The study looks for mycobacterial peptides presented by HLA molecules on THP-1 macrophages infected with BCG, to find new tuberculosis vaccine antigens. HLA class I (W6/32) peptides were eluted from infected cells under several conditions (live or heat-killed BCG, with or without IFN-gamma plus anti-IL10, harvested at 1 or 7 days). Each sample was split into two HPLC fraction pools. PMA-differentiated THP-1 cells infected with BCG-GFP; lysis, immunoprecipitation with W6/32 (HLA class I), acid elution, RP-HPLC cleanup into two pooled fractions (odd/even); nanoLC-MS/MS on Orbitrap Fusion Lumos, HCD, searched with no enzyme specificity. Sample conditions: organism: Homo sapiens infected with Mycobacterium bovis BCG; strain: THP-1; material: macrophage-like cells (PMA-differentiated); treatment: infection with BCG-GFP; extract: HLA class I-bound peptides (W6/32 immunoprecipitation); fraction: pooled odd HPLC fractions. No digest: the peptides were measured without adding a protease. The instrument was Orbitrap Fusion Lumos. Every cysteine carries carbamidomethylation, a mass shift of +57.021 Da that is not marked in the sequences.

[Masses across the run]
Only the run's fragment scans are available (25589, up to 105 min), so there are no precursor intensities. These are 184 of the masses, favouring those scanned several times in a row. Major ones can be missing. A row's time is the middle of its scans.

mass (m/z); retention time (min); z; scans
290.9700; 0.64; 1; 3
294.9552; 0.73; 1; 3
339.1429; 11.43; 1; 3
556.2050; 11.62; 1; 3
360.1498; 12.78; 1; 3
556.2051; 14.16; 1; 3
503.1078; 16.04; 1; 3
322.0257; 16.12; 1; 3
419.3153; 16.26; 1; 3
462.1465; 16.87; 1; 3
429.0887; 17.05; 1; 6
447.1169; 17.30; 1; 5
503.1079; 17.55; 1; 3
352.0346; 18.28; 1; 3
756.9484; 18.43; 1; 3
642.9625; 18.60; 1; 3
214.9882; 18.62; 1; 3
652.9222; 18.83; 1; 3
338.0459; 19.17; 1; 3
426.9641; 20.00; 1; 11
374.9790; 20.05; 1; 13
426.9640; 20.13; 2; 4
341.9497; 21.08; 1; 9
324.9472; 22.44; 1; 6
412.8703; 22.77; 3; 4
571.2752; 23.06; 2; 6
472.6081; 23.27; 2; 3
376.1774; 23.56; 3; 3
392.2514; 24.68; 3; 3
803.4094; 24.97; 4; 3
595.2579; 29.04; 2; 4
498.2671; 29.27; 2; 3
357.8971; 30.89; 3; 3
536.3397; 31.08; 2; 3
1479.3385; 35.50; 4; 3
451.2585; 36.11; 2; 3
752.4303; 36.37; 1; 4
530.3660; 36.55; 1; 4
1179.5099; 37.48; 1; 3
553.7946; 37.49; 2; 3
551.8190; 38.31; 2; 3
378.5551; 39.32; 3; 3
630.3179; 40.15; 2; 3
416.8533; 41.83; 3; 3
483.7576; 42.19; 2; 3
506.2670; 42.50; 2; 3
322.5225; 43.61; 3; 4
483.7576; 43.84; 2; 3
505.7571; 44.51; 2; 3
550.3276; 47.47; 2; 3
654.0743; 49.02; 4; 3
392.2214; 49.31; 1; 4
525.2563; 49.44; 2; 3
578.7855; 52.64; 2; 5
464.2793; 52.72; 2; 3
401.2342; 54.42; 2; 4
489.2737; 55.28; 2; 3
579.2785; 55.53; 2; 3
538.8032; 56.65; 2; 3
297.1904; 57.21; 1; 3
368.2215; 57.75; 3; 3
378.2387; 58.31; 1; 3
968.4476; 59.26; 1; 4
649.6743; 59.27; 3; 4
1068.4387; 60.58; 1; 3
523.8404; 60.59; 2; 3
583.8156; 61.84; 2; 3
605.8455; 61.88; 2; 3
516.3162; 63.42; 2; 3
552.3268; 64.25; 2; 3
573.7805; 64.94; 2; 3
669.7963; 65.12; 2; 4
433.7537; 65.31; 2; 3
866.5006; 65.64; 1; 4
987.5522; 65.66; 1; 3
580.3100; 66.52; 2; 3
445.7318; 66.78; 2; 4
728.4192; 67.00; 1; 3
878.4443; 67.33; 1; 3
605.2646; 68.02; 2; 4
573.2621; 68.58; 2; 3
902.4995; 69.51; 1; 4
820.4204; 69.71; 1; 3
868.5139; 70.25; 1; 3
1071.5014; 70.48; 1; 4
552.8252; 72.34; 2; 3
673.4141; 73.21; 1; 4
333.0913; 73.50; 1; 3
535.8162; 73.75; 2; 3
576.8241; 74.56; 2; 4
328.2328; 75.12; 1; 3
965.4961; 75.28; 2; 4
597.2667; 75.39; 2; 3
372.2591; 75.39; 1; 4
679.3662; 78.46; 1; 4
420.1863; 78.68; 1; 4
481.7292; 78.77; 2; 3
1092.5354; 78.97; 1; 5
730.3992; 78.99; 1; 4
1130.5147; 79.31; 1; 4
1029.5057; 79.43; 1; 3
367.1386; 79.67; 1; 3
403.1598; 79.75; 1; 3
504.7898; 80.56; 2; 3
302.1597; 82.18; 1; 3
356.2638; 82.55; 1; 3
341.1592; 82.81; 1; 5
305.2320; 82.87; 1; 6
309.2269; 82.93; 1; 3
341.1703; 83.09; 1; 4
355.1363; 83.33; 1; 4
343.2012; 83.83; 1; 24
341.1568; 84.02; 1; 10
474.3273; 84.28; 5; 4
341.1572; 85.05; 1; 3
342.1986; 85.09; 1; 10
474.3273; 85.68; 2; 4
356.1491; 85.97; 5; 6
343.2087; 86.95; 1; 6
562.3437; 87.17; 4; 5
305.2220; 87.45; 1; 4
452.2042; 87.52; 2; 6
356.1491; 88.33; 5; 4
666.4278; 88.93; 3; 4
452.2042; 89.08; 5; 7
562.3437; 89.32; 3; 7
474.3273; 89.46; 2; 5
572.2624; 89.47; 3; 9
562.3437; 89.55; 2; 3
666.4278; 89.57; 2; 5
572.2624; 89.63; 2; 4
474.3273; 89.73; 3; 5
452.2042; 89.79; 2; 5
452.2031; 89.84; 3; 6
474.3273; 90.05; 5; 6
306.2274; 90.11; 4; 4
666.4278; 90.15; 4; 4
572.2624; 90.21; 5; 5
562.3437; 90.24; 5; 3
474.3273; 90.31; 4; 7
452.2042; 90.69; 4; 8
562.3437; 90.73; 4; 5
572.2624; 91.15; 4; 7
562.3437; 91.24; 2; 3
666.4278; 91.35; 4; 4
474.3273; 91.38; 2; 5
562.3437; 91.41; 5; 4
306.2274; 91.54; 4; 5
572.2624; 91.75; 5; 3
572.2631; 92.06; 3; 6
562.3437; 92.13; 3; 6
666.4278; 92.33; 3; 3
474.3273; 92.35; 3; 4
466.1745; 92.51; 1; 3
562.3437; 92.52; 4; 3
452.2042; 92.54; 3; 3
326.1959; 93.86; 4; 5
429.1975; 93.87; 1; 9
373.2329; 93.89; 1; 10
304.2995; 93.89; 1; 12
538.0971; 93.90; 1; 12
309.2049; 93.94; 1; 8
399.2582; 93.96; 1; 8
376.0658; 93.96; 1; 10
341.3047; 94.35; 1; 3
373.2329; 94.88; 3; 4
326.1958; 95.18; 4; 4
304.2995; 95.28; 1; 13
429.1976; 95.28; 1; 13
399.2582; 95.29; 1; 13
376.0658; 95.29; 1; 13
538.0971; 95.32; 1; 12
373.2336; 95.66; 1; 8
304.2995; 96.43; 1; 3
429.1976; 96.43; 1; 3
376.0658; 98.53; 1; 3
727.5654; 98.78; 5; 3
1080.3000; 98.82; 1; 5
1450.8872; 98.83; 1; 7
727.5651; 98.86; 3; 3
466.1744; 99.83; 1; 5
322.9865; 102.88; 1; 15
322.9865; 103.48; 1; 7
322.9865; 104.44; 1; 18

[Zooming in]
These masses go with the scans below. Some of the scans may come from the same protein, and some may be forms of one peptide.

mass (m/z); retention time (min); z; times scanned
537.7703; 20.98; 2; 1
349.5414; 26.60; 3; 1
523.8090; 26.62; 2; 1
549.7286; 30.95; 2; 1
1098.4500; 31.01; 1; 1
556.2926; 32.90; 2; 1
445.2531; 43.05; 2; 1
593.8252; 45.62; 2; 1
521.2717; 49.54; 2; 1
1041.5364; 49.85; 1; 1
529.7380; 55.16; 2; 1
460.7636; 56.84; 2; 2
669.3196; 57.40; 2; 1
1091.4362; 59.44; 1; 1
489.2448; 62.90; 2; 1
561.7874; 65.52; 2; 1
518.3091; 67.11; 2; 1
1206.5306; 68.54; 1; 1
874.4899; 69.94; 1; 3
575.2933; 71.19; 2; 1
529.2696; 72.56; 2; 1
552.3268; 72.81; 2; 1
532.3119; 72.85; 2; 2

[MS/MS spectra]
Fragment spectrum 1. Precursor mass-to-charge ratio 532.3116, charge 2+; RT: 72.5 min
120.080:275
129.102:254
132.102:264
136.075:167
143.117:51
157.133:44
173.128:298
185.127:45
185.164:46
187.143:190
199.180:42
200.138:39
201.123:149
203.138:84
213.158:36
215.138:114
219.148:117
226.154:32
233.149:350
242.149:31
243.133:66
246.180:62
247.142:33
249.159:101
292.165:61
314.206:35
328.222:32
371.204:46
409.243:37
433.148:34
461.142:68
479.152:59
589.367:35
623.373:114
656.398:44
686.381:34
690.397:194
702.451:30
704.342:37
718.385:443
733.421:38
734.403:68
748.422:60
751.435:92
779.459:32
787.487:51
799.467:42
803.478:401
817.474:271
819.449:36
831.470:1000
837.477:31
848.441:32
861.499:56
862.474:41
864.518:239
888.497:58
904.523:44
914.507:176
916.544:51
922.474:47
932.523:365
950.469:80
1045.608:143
Likeliest peptide: FVDRSLLTL [99%]
From: DNA-dependent protein kinase catalytic subunit (PRKDC, P78527, Homo sapiens)
Peak assignments: y1 = 132.102; y2 = 233.149; y6 = 702.451; y7 = 817.474; y7++ = 409.243; y8 = 916.544; b2 = 247.142; b6 = 718.385; b7 = 831.470; b8 = 932.523; y2-H2O = 215.138; y3-H2O = 328.222; y7-H2O = 799.467; b8-H2O = 914.507; a2 = 219.148; a7 = 803.478; a8 = 904.523; internal VDR = 371.204; imm F = 120.080
Probable co-eluting peptide: SLLQTLYKV/2 at m/z 532.82, with b2 = 201.123; y2 = 246.180; b3 = 314.206; y5 = 623.373; b6 = 656.398; y6 = 751.435; y7 = 864.518

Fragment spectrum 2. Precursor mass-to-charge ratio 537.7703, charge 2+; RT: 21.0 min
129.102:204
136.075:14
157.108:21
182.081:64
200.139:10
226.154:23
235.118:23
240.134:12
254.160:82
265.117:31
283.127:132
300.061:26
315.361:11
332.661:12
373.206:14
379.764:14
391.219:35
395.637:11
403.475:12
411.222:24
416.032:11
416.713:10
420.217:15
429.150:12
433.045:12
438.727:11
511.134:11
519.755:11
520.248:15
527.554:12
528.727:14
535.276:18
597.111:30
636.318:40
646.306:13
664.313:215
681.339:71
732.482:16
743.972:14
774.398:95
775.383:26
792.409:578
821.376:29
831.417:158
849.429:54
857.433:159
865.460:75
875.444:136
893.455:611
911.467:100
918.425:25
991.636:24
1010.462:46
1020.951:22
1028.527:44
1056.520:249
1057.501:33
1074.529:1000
Likeliest peptide: RPHSGEKTY [99%]
From: Zinc finger protein 658 (ZNF658, Q5TYW1, Homo sapiens) (or a close relative)
Peak assignments: y1 = 182.081; y2 = 283.127; y3 = 411.222; y7 = 821.376; y8 = 918.425; b2 = 254.160; b3 = 391.219; b5 = 535.276; b6 = 664.313; b6++ = 332.661; b7 = 792.409; b8 = 893.455; y2-H2O = 265.117; b3-H2O = 373.206; b6-H2O = 646.306; b7-H2O = 774.398; b7-NH3 = 775.383; b8-H2O = 875.444; a6 = 636.318; a8 = 865.460; precursor = 1074.529; internal PH = 235.118; imm Y = 136.075

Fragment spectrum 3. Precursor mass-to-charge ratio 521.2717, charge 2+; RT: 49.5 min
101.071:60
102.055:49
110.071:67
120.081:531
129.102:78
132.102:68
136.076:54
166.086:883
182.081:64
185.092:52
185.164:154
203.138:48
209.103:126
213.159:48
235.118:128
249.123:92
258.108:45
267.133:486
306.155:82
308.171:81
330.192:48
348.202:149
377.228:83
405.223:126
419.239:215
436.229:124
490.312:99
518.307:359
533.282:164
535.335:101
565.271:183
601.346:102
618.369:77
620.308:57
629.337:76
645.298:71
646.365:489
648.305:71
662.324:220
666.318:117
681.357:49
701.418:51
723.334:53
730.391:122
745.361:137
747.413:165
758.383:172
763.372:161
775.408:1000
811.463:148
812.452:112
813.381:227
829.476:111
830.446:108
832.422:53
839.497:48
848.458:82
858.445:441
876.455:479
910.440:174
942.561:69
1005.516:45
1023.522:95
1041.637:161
Likeliest peptide: LPHAVQETF [99%]
From: Retinoblastoma-associated protein (RB1, P06400, Homo sapiens)
Peak assignments: y1 = 166.086; y2 = 267.133; b3 = 348.202; b4 = 419.239; b5 = 518.307; b6 = 646.365; b7 = 775.408; b8 = 876.455; y2-H2O = 249.123; y7-H2O = 813.381; y8-H2O = 910.440; b3-H2O = 330.192; b6-NH3 = 629.337; b7-NH3 = 758.383; b8-H2O = 858.445; a5 = 490.312; a6 = 618.369; a7 = 747.413; a8 = 848.458; internal HA = 209.103; internal PH = 235.118; internal QE = 258.108; internal PHA = 306.155; internal HAV = 308.171; internal PHAV = 405.223; internal HAVQ = 436.229; internal PHAVQ = 533.282; internal PHAVQE = 662.324; imm Q = 101.071; imm E = 102.055; imm H = 110.071; imm F = 120.081

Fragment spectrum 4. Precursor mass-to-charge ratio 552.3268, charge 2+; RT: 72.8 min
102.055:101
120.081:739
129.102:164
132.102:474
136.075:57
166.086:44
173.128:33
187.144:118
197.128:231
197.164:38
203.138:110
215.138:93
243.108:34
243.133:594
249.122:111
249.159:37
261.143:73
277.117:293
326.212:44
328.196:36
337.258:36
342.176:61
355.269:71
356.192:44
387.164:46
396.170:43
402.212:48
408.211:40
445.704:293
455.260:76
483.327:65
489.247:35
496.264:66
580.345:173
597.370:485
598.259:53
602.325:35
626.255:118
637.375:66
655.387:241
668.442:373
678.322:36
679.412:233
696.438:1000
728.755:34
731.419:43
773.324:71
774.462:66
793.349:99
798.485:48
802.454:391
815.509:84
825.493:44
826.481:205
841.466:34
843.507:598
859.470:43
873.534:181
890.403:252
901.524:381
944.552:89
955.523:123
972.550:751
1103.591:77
Likeliest peptide: KLIQNVFEI [99%]
From: Exocyst complex component 5 (EXOC5, O00471, Homo sapiens)
Peak assignments: y1 = 132.102; y2 = 261.143; y3 = 408.211; b3 = 355.269; b4 = 483.327; b5 = 597.370; b6 = 696.438; b7 = 843.507; b8 = 972.550; y2-H2O = 243.133; b3-H2O = 337.258; b5-NH3 = 580.345; b6-NH3 = 679.412; b7-H2O = 825.493; b7-NH3 = 826.481; b8-NH3 = 955.523; a6 = 668.442; a7 = 815.509; a8 = 944.552; internal QN = 243.108; internal FE-CO = 249.122; internal FE = 277.117; internal QNV = 342.176; internal IQN = 356.192; internal IQNV = 455.260; internal QNVF = 489.247; imm E = 102.055; imm F = 120.081

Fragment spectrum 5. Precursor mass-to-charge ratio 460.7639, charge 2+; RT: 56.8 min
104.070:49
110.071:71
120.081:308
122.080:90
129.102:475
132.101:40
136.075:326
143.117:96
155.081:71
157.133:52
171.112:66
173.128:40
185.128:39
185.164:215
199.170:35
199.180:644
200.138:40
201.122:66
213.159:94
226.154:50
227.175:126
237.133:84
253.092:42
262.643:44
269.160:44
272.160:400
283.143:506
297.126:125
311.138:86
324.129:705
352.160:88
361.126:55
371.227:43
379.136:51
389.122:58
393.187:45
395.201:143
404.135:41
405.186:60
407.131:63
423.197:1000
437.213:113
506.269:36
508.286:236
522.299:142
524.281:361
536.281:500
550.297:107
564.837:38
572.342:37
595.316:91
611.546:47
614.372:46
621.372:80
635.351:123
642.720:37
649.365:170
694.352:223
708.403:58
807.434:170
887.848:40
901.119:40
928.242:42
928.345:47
Likeliest peptide: LLADHVPGV [99%]
From: Peroxisomal membrane protein PEX16 (PEX16, Q9Y5Y5, Homo sapiens)
Peak assignments: y3 = 272.160; y4 = 371.227; y5 = 508.286; y7 = 694.352; y8 = 807.434; b2 = 227.175; b5 = 550.297; b6 = 649.365; a2 = 199.180; a5 = 522.299; a6 = 621.372; internal ADH = 324.129; internal DHV = 352.160; internal ADHV = 423.197; internal LADH = 437.213; imm H = 110.071

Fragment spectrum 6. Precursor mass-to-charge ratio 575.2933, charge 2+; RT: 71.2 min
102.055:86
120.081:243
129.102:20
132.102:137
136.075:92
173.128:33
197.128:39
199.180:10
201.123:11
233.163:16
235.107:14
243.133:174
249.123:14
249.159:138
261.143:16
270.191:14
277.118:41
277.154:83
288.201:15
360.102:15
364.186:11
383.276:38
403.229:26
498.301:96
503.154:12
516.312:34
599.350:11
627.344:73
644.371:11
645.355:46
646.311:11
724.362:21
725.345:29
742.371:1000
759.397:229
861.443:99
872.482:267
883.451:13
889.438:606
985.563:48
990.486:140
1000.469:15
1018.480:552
Likeliest peptide: RIIDEDFEL [99%]
From: Myosin light chain kinase, smooth muscle (MYLK, Q15746, Homo sapiens)
Peak assignments: y1 = 132.102; y2 = 261.143; b2 = 270.191; b3 = 383.276; b4 = 498.301; b5 = 627.344; b6 = 742.371; b7 = 889.438; b8 = 1018.480; y2-H2O = 243.133; b6-H2O = 724.362; b6-NH3 = 725.345; b8-H2O = 1000.469; a5 = 599.350; a7 = 861.443; a8 = 990.486; internal FE-CO = 249.123; internal FE = 277.118; internal DED = 360.102; imm E = 102.055; imm F = 120.081
Probable co-eluting peptide: YLINEIDRI/2 at m/z 574.82, with b2 = 277.154; y2 = 288.201; y3 = 403.229; y4 = 516.312; y5 = 645.355; y6 = 759.397; y7 = 872.482; y8 = 985.563

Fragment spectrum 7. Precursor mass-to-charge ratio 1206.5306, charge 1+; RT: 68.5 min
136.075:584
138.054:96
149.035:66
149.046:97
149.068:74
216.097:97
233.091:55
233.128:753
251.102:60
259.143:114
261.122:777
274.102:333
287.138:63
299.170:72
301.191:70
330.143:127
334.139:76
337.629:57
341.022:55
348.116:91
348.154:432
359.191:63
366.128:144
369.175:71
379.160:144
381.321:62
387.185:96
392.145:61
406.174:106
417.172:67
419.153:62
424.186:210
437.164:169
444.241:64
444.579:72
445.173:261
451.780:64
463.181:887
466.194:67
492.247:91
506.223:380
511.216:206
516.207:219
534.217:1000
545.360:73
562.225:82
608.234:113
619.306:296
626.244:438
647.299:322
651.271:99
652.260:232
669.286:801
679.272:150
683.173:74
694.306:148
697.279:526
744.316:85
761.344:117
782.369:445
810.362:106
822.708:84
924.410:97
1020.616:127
Likeliest peptide: YPYSDAINTY [99%]
From: CLIP-associating protein 1 (CLASP1, Q7Z460, Homo sapiens)
Peak assignments: b2 = 261.122; b3 = 424.186; b4 = 511.216; b5 = 626.244; b6 = 697.279; b7 = 810.362; b8 = 924.410; y3-H2O = 379.160; b5-H2O = 608.234; b6-H2O = 679.272; a2 = 233.128; a6 = 669.286; a7 = 782.369; internal SDA = 274.102; internal AIN = 299.170; internal PYS-H2O = 330.143; internal YSD-H2O = 348.116; internal PYS = 348.154; internal YSD = 366.128; internal SDAI = 387.185; internal YSDA = 437.164; internal PYSD = 463.181; internal PYSDA = 534.217; internal PYSDAI = 647.299; imm Y = 136.075

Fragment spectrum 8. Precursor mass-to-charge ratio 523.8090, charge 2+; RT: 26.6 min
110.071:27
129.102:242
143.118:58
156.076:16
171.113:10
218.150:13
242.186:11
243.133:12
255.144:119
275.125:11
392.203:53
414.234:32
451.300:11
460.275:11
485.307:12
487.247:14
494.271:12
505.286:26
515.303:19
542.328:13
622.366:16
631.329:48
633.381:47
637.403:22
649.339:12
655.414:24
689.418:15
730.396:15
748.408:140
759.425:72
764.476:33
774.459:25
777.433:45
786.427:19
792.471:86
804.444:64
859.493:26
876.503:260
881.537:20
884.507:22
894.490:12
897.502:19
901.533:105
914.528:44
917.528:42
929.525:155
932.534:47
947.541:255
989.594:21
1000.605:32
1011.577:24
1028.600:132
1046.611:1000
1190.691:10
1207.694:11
Likeliest peptide: GLKDKIHHV [99%]
From: Ganglioside-induced differentiation-associated protein 2 (GDAP2, Q9NXN4, Homo sapiens)
Peak assignments: y2 = 255.144; y3 = 392.203; y4 = 505.286; y5 = 633.381; y6 = 748.408; y7 = 876.503; y8 = 989.594; b2 = 171.113; b4 = 414.234; b5 = 542.328; b6 = 655.414; b7 = 792.471; b8 = 929.525; y6-H2O = 730.396; b6-H2O = 637.403; b7-H2O = 774.459; a2 = 143.118; a7 = 764.476; a8 = 901.533; precursor = 1046.611; internal DKIH = 494.271; imm H = 110.071
Probable co-eluting peptide: KLDKTKAEL/2 at m/z 523.32, with b2 = 242.186; y4 = 460.275; b4 = 485.307; y6 = 689.418; y7 = 804.444; b8 = 914.528; y8 = 917.528

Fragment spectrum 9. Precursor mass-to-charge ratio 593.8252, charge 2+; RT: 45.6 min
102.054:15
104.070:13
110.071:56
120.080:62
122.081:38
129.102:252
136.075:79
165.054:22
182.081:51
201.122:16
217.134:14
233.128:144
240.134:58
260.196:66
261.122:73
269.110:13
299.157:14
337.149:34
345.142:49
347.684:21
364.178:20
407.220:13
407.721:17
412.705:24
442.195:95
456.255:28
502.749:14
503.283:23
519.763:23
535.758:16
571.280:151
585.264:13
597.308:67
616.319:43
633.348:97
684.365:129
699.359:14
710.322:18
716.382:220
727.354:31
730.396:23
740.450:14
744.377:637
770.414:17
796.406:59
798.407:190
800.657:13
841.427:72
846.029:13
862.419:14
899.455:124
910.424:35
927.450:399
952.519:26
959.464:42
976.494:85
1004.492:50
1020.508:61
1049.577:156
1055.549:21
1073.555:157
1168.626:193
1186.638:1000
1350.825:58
Likeliest peptide: RLADDLNEKI [95%]
From: Myocardin-related transcription factor A (MRTFA, Q969V6, Homo sapiens) (or a close relative)
Peak assignments: y2 = 260.196; y4 = 503.283; b4 = 456.255; b5 = 571.280; b6 = 684.365; b7 = 798.407; b8 = 927.450; b9 = 1055.549; b8-NH3 = 910.424; b9-NH3++ = 519.763; a7 = 770.414; a8 = 899.455; precursor = 1186.638; imm E = 102.054

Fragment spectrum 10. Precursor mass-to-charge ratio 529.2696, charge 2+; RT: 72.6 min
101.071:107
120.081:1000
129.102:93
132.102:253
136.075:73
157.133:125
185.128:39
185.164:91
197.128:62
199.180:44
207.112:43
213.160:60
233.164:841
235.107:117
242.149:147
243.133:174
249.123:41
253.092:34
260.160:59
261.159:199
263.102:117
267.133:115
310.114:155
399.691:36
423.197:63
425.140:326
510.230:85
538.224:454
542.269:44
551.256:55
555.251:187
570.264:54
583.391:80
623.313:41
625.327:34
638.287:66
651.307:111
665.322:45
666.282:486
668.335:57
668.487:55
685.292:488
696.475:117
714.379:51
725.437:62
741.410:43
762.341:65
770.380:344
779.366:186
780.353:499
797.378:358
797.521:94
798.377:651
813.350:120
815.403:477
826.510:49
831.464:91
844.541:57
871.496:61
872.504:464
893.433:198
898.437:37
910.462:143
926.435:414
Likeliest peptide: FLDGHDLQL [99%]
From: Myocardin-related transcription factor A (MRTFA, Q969V6, Homo sapiens)
Peak assignments: y1 = 132.102; y2 = 260.160; y5 = 625.327; y7 = 797.378; y8 = 910.462; b2 = 261.159; b5 = 570.264; b6 = 685.292; b7 = 798.377; b7++ = 399.691; b8 = 926.435; y2-H2O = 242.149; y2-NH3 = 243.133; y6-NH3 = 665.322; y7-H2O = 779.366; y8-NH3 = 893.433; a2 = 233.164; a5 = 542.269; a7 = 770.380; a8 = 898.437; internal HD = 253.092; internal DGH = 310.114; internal LDGH = 423.197; internal DGHD = 425.140; imm Q = 101.071; imm F = 120.081

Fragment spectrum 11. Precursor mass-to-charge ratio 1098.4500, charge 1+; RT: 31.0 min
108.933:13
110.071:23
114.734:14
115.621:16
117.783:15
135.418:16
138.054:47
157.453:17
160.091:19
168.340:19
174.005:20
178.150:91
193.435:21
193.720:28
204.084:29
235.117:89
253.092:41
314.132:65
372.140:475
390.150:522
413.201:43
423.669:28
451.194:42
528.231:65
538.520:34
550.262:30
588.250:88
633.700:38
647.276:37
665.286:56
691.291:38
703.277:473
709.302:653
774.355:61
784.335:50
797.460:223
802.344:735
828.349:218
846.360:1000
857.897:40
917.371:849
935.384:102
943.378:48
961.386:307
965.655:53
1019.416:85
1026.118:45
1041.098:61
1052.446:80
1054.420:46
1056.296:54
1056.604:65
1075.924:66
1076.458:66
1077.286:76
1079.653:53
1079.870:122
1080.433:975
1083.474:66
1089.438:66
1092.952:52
Likeliest peptide: HDHPTDVDY [99%]
From: Pescadillo homolog (PES1, O00541, Homo sapiens)
Peak assignments: y6 = 709.302; y7 = 846.360; y8 = 961.386; b2 = 253.092; b3 = 390.150; b5 = 588.250; b6 = 703.277; b7 = 802.344; b8 = 917.371; y6-H2O = 691.291; y7-H2O = 828.349; y8-H2O = 943.378; b7-H2O = 784.335; a7 = 774.355; precursor-H2O = 1080.433; internal HP = 235.117; internal PTD = 314.132; internal PTDV = 413.201; internal DHPT = 451.194; internal PTDVD = 528.231; imm H = 110.071

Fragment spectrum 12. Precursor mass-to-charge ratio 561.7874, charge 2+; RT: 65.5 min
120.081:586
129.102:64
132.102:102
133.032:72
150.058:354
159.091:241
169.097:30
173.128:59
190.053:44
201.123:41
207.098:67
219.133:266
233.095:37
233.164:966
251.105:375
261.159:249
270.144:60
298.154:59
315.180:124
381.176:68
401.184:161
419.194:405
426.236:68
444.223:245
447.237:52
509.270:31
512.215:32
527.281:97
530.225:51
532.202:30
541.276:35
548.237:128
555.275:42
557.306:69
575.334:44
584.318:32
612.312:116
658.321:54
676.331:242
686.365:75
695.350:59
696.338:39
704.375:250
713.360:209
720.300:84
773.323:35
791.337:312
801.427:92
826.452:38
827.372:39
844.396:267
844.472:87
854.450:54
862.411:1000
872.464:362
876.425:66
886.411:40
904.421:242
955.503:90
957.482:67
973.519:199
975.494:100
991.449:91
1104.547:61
Likeliest peptide: FLWKEPATM [99%]
From: Ribosome quality control complex subunit TCF25 (TCF25, Q9BQ70, Homo sapiens)
Peak assignments: y1 = 150.058; y2 = 251.105; y4 = 419.194; y5 = 548.237; y6 = 676.331; y7 = 862.411; y8 = 975.494; b2 = 261.159; b3 = 447.237; b4 = 575.334; b5 = 704.375; b6 = 801.427; b7 = 872.464; b8 = 973.519; y2-H2O = 233.095; y4-H2O = 401.184; y5-H2O = 530.225; y6-H2O = 658.321; y7-H2O = 844.396; y8-H2O = 957.482; b5-H2O = 686.365; b7-H2O = 854.450; b8-H2O = 955.503; a2 = 233.164; a7 = 844.472; internal PA = 169.097; internal PAT = 270.144; internal WK = 315.180; internal KEPA = 426.236; internal WKE = 444.223; internal WKEP = 541.276; internal LWKE = 557.306; imm F = 120.081; imm W = 159.091

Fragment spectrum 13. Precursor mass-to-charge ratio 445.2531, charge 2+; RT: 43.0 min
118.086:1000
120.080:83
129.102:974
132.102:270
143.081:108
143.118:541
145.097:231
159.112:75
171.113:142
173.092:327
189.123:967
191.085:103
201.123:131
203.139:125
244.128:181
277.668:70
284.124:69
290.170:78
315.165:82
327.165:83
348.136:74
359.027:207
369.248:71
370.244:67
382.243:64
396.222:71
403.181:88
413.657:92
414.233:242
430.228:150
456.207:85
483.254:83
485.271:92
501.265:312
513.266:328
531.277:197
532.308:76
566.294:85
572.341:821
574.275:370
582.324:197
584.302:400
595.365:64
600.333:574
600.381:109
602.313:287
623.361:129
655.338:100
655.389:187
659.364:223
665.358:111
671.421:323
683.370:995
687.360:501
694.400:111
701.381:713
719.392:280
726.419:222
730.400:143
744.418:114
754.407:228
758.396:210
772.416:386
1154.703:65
Likeliest peptide: GLKDSVTAV [99%]
From: Sodium/calcium exchanger 1 (SLC8A1, P32418, Homo sapiens) (or a close relative)
Peak assignments: y1 = 118.086; y2 = 189.123; y3 = 290.170; y7 = 719.392; b2 = 171.113; b4 = 414.233; b5 = 501.265; b6 = 600.333; b7 = 701.381; b8 = 772.416; b4-H2O = 396.222; b5-H2O = 483.254; b6-H2O = 582.324; b7-H2O = 683.370; b8-H2O = 754.407; a2 = 143.118; a6 = 572.341; a8 = 744.418; internal TA-CO = 145.097; internal TA = 173.092; internal VT = 201.123; internal KD = 244.128; internal DSVT = 403.181; internal KDSV = 430.228

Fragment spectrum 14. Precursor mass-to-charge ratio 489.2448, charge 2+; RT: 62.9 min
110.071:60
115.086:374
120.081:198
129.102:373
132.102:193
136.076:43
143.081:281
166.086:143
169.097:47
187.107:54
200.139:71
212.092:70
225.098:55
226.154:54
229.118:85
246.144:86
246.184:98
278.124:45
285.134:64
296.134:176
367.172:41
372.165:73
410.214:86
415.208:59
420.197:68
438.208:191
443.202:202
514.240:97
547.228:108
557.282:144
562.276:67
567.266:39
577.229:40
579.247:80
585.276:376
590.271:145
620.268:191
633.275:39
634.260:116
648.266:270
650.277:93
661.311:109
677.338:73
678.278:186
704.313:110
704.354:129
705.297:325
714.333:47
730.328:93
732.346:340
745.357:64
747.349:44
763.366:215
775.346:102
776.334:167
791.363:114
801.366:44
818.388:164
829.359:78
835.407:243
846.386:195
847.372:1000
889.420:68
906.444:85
Likeliest peptide: AAASHFFNL [99%]
From: Kelch-like protein 7 (KLHL7, Q8IXQ5, Homo sapiens)
Peak assignments: y1 = 132.102; y2 = 246.144; y5 = 677.338; y7 = 835.407; y8 = 906.444; b2 = 143.081; b5 = 438.208; b6 = 585.276; b7 = 732.346; b8 = 846.386; y2-NH3 = 229.118; y6-NH3 = 747.349; y7-NH3 = 818.388; y8-NH3 = 889.420; b5-H2O = 420.197; b6-H2O = 567.266; b7-H2O = 714.333; b8-NH3 = 829.359; a2 = 115.086; a5 = 410.214; a6 = 557.282; internal ASH-H2O = 278.124; internal ASH = 296.134; internal AASH = 367.172; internal SHF = 372.165; internal ASHF = 443.202; imm H = 110.071; imm F = 120.081

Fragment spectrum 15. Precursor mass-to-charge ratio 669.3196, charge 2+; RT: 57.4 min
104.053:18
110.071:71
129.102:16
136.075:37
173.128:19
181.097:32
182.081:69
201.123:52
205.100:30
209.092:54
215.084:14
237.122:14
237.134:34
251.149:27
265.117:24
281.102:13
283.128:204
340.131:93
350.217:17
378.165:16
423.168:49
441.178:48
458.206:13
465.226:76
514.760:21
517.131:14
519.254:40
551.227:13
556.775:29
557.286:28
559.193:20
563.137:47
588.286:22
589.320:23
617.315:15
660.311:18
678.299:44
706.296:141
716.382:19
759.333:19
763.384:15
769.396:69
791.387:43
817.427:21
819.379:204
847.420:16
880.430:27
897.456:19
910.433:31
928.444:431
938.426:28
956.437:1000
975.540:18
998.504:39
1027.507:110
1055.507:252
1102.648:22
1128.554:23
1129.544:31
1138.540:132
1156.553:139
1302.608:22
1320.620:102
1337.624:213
Likeliest peptide: (pyro)-QPMTQHLHVTY [99%]
From: Peroxynitrite isomerase THAP4 (THAP4, Q8WY91, Homo sapiens)
Peak assignments: y1 = 182.081; y2 = 283.128; y4 = 519.254; y6 = 769.396; y7 = 897.456; y8 = 998.504; y9 = 1129.544; b2 = 209.092; b3 = 340.131; b4 = 441.178; b6 = 706.296; b7 = 819.379; b8 = 956.437; b9 = 1055.507; b10 = 1156.553; y2-H2O = 265.117; y7-NH3 = 880.430; b4-H2O = 423.168; b5-H2O = 551.227; b8-H2O = 938.426; b10-H2O = 1138.540; a2 = 181.097; a6 = 678.299; a7 = 791.387; a8 = 928.444; a9 = 1027.507; a10 = 1128.554; precursor-H2O++ = 660.311; precursor = 1337.624; internal VT-CO = 173.128; internal VT = 201.123; internal HV = 237.134; internal HL = 251.149; internal LHV = 350.217; internal PMTQ = 458.206; imm M = 104.053; imm H = 110.071; imm Y = 136.075

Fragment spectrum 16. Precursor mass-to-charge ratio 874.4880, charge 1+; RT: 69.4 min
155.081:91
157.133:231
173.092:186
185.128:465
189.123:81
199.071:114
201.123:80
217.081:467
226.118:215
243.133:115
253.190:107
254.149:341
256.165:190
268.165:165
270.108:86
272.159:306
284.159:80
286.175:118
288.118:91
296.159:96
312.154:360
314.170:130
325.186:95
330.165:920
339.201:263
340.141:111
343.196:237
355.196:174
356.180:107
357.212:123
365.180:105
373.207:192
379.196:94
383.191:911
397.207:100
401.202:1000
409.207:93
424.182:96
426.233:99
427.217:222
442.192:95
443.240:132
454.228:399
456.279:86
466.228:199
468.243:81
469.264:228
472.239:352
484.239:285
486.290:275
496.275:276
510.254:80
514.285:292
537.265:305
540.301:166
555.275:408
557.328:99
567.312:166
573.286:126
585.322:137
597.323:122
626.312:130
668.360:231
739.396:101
Likeliest peptide: TAIADITAV [80%] / ALATDITAV [10%]
More than one sequence is compatible with the scan.
From: Hydrogenase (A5685_20200, A0A1A2SKP7, Mycobacterium colombiense), if the peptide is right
Peak assignments, assuming the first: y2 = 189.123; b2 = 173.092; b3 = 286.175; b4 = 357.212; b5 = 472.239; b6 = 585.322; y3-H2O = 272.159; b4-H2O = 339.201; b5-H2O = 454.228; b6-H2O = 567.312; b7-H2O = 668.360; b8-H2O = 739.396; a6 = 557.328

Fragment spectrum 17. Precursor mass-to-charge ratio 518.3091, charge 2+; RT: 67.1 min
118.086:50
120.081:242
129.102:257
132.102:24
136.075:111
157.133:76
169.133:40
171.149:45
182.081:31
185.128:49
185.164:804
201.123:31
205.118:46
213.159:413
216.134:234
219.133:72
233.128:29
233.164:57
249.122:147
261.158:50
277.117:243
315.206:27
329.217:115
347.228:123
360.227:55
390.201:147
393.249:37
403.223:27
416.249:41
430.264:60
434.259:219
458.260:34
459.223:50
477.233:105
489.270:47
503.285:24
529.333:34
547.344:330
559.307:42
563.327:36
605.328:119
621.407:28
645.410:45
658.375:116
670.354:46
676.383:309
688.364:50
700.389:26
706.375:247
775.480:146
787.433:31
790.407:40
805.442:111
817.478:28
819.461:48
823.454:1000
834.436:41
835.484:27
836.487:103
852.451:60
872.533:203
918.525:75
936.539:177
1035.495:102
Likeliest peptide: VLFELSKTV [99%]
From: Phospholipid-transporting ATPase IH (ATP11A, P98196, Homo sapiens)
Peak assignments: y1 = 118.086; y2 = 219.133; y3 = 347.228; y4 = 434.259; y5 = 547.344; y6 = 676.383; y7 = 823.454; y8 = 936.539; b2 = 213.159; b3 = 360.227; b4 = 489.270; b7 = 817.478; b8 = 918.525; y2-H2O = 201.123; y3-H2O = 329.217; y4-H2O = 416.249; y5-H2O = 529.333; y6-H2O = 658.375; y7-H2O = 805.442; y7-H2O++ = 403.223; a2 = 185.164; internal SK = 216.134; internal LF-CO = 233.164; internal FE-CO = 249.122; internal LF = 261.158; internal FE = 277.117; internal LFE = 390.201; internal LSKT = 430.264; internal ELSK = 458.260; internal FELS = 477.233; internal LFEL = 503.285; imm F = 120.081

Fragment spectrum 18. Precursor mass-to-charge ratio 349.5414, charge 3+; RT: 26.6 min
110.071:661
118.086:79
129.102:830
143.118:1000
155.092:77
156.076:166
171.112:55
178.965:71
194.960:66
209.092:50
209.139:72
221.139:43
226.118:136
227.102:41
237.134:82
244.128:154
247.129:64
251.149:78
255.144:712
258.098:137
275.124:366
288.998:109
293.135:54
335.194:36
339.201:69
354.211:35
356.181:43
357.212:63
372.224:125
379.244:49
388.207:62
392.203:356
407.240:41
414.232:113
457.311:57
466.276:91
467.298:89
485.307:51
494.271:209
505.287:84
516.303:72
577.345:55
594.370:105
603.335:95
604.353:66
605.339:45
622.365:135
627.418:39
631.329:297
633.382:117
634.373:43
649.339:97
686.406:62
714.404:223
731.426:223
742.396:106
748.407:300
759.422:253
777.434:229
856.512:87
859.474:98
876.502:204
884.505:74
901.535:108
Same neutral mass as scan 8, in a different charge state and at about the same time. Shared peaks include that scan's b2, b4, y2, y3, y4, y5, y6 and y7.
Likeliest peptide: GLKDKIHHV [80%] / KDAVKHLHV [15%]
More than one sequence is compatible with the scan.
From: Ganglioside-induced differentiation-associated protein 2 (GDAP2, Q9NXN4, Homo sapiens), if the peptide is right
Peak assignments, assuming the first: y1 = 118.086; y2 = 255.144; y3 = 392.203; y4 = 505.287; y5 = 633.382; y6 = 748.407; y7 = 876.502; b2 = 171.112; b4 = 414.232; y2-H2O = 237.134; y7-NH3 = 859.474; a2 = 143.118; internal LKD = 357.212; internal KDK = 372.224; internal KIH = 379.244; internal IHH = 388.207; internal LKDK = 485.307; internal DKIH = 494.271; internal KIHH = 516.303; imm H = 110.071

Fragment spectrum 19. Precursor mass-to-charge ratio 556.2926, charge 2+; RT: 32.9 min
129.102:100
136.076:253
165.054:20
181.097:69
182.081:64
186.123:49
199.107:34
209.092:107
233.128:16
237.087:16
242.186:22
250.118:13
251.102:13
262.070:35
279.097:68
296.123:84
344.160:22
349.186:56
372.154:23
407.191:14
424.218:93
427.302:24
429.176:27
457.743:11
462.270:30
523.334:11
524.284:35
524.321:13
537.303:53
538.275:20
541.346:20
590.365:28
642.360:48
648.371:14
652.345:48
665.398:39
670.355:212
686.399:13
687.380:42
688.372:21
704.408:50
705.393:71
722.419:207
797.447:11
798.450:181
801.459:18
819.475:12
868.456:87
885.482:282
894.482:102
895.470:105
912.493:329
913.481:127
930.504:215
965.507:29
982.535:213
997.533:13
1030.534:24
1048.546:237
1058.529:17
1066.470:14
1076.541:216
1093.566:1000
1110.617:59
Likeliest peptide: EPYGKIKNY [99%]
From: Matrin-3 (MATR3, P43243, Homo sapiens)
Peak assignments: y1 = 182.081; y2 = 296.123; y3 = 424.218; y4 = 537.303; y5 = 665.398; y6 = 722.419; y7 = 885.482; y8 = 982.535; b6 = 688.372; b8 = 930.504; y2-NH3 = 279.097; y3-NH3 = 407.191; y5-NH3 = 648.371; y6-NH3 = 705.393; y7-NH3 = 868.456; y8-NH3 = 965.507; b2-H2O = 209.092; b3-H2O = 372.154; b4-H2O = 429.176; b6-H2O = 670.355; b7-H2O = 798.450; b8-H2O = 912.493; b8-NH3 = 913.481; a2 = 199.107; internal GK = 186.123; internal KI = 242.186; internal YGK = 349.186; internal GKIK = 427.302; internal YGKI = 462.270; imm Y = 136.076

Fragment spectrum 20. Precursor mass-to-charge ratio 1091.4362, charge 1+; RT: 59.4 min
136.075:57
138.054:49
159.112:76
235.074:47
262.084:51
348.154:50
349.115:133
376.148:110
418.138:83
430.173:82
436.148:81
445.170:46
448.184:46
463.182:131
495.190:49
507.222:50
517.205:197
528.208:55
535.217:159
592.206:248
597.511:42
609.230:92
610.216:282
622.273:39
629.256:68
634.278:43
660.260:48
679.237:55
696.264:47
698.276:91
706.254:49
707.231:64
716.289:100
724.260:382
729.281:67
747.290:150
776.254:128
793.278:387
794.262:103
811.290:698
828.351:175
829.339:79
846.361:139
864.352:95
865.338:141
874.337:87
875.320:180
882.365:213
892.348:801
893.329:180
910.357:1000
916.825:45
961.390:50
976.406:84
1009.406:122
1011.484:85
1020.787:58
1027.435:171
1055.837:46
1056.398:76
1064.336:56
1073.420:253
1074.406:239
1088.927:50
Likeliest peptide: DPYSM(ox)NSVY [99%]
From: Methylcytosine dioxygenase TET3 (TET3, O43151, Homo sapiens)
Peak assignments: y5 = 629.256; y6 = 716.289; y8 = 976.406; b3 = 376.148; b4 = 463.182; b5 = 610.216; b6 = 724.260; b7 = 811.290; b8 = 910.357; y6-H2O = 698.276; b4-H2O = 445.170; b5-H2O = 592.206; b6-CH4SO = 660.260; b6-H2O = 706.254; b6-NH3 = 707.231; b7-CH4SO = 747.290; b7-H2O = 793.278; b7-NH3 = 794.262; b8-CH4SO = 846.361; b8-H2O = 892.348; b8-NH3 = 893.329; a3 = 348.154; a6 = 696.264; a8 = 882.365; precursor-CH4SO = 1027.435; precursor-H2O = 1073.420; precursor-NH3 = 1074.406; internal SM(ox) = 235.074; internal M(ox)N = 262.084; internal SM(ox)N = 349.115; internal SM(ox)NS = 436.148; internal M(ox)NSV = 448.184; internal PYSM(ox) = 495.190; internal PYSM(ox)N = 609.230; imm Y = 136.075

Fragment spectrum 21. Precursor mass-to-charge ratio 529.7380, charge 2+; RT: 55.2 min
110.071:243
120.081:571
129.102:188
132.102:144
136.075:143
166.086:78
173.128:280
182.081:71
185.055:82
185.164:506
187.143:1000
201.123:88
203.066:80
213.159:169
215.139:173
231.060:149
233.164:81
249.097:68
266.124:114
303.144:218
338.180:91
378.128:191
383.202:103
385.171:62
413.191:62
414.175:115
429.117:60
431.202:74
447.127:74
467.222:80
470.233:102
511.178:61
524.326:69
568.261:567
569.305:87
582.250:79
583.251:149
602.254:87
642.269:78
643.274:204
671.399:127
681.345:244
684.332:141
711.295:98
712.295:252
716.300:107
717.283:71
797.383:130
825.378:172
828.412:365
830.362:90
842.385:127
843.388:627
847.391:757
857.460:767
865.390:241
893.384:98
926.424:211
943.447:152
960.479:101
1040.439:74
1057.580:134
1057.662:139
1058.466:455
Likeliest peptide: DDFIHQHF [99%]
From: Kelch-like protein 7 (KLHL7, Q8IXQ5, Homo sapiens)
Peak assignments: y1 = 166.086; y2 = 303.144; y3 = 431.202; y4 = 568.261; y5 = 681.345; y6 = 828.412; y7 = 943.447; b2 = 231.060; b3 = 378.128; b7 = 893.384; y3-H2O = 413.191; y3-NH3 = 414.175; a2 = 203.066; a7 = 865.390; precursor = 1058.466; imm H = 110.071; imm F = 120.081
Probable co-eluting peptide: VIYDVSHNI/2 at m/z 530.28, with y1 = 132.102; b2 = 213.159; y3 = 383.202; y4 = 470.233; y5 = 569.305; y6 = 684.332; y7 = 847.391; y8 = 960.479

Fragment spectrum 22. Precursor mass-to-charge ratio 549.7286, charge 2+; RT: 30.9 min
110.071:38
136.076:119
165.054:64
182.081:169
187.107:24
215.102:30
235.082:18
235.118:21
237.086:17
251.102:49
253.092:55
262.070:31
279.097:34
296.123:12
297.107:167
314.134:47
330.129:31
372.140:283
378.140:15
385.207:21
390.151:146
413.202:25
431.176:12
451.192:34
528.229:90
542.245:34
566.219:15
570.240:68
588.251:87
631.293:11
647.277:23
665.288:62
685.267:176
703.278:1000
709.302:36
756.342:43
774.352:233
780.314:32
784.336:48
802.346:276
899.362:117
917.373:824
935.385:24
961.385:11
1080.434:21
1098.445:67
Same neutral mass as scan 11, at another charge and at about the same time. The peaks in common include that scan's b2, b3, b5, b6, b7, b8, y6 and y8.
Likeliest peptide: HDHPTDVDY [99%]
From: Pescadillo homolog (PES1, O00541, Homo sapiens)
Peak assignments: y1 = 182.081; y2 = 297.107; y6 = 709.302; y8 = 961.385; b2 = 253.092; b3 = 390.151; b5 = 588.251; b6 = 703.278; b7 = 802.346; b8 = 917.373; y2-H2O = 279.097; b2-H2O = 235.082; b3-H2O = 372.140; b5-H2O = 570.240; b6-H2O = 685.267; b7-H2O = 784.336; b8-H2O = 899.362; a7 = 774.352; precursor = 1098.445; internal DV-CO = 187.107; internal DV = 215.102; internal HP = 235.118; internal PTD-H2O = 296.123; internal PTD = 314.134; internal DVD = 330.129; internal PTDV = 413.202; internal TDVD = 431.176; internal DHPT = 451.192; internal PTDVD = 528.229; imm H = 110.071; imm Y = 136.076

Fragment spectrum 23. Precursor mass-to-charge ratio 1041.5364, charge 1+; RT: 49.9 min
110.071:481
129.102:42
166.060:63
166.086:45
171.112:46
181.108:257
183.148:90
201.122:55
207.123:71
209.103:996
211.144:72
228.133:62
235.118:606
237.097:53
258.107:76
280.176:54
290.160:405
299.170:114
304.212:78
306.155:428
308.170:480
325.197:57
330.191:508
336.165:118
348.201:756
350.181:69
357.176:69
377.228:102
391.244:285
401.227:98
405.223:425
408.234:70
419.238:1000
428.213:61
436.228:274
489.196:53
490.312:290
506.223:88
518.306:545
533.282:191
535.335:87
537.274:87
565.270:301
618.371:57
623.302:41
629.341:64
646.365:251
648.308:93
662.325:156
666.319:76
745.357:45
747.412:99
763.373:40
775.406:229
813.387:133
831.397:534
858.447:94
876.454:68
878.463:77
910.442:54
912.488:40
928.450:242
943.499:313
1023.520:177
The same neutral mass as scan 3, at another charge and at about the same time. Shared peaks include that scan's b3, b4, b5, b6, b7, b8 and y1.
Likeliest peptide: LPHAVQETF [99%]
From: Retinoblastoma-associated protein (RB1, P06400, Homo sapiens)
Peak assignments: y1 = 166.086; y5 = 623.302; y7 = 831.397; y8 = 928.450; b2 = 211.144; b3 = 348.201; b4 = 419.238; b5 = 518.306; b6 = 646.365; b7 = 775.406; b8 = 876.454; y4-H2O = 506.223; y7-H2O = 813.387; y8-H2O = 910.442; b4-H2O = 401.227; b6-NH3 = 629.341; b8-H2O = 858.447; a2 = 183.148; a4 = 391.244; a5 = 490.312; a6 = 618.371; a7 = 747.412; precursor-H2O = 1023.520; internal AVQ = 299.170; internal PHA = 306.155; internal HAV = 308.170; internal VQE = 357.176; internal PHAV = 405.223; internal AVQE = 428.213; internal HAVQ = 436.228; internal PHAVQ = 533.282; internal PHAVQE = 662.325; imm H = 110.071

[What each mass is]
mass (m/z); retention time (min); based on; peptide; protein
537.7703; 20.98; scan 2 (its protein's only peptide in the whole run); RPHSGEKTY; ZNF658 (or a close relative) (rests on one peptide)
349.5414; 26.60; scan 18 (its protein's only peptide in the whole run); GLKDKIHHV (uncertain); GDAP2, if the peptide is right (rests on one peptide)
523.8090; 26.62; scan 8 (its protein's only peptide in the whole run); GLKDKIHHV; GDAP2 (rests on one peptide)
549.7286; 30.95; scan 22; HDHPTDVDY; PES1
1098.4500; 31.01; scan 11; HDHPTDVDY; PES1
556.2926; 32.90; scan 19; EPYGKIKNY; MATR3
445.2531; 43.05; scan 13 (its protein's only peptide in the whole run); GLKDSVTAV; SLC8A1 (or a close relative) (rests on one peptide)
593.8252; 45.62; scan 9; RLADDLNEKI; MRTFA (or a close relative)
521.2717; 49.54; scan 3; LPHAVQETF; RB1
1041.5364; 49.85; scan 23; LPHAVQETF; RB1
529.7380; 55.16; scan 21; DDFIHQHF; KLHL7
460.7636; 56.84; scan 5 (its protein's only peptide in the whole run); LLADHVPGV; PEX16 (rests on one peptide)
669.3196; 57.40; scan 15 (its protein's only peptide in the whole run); (pyro)-QPMTQHLHVTY; THAP4 (rests on one peptide)
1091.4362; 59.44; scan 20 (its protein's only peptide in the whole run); DPYSM(ox)NSVY; TET3 (rests on one peptide)
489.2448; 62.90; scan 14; AAASHFFNL; KLHL7
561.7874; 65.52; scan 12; FLWKEPATM; TCF25
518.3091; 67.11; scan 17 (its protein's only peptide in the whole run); VLFELSKTV; ATP11A (rests on one peptide)
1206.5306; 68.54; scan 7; YPYSDAINTY; CLASP1
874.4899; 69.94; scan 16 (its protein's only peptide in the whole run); TAIADITAV (uncertain); Hydrogenase (A0A1A2SKP7), if the peptide is right (rests on one peptide)
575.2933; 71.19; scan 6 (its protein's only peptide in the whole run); RIIDEDFEL; MYLK (rests on one peptide)
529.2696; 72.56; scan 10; FLDGHDLQL; MRTFA
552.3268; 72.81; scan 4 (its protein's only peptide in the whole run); KLIQNVFEI; EXOC5 (rests on one peptide)
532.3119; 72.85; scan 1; FVDRSLLTL; PRKDC

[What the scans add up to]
- Scans 9 and 10: 2 peptides of Myocardin-related transcription factor A (MRTFA, Q969V6, Homo sapiens). These scans cover residues 65-74 and 917-925 of its 931 residues. 1 of the peptides could also come from a close relative.
- Scans 14 and 21: 2 peptides of Kelch-like protein 7 (KLHL7, Q8IXQ5, Homo sapiens). These scans cover residues 63-71 and 166-173 of its 586 residues.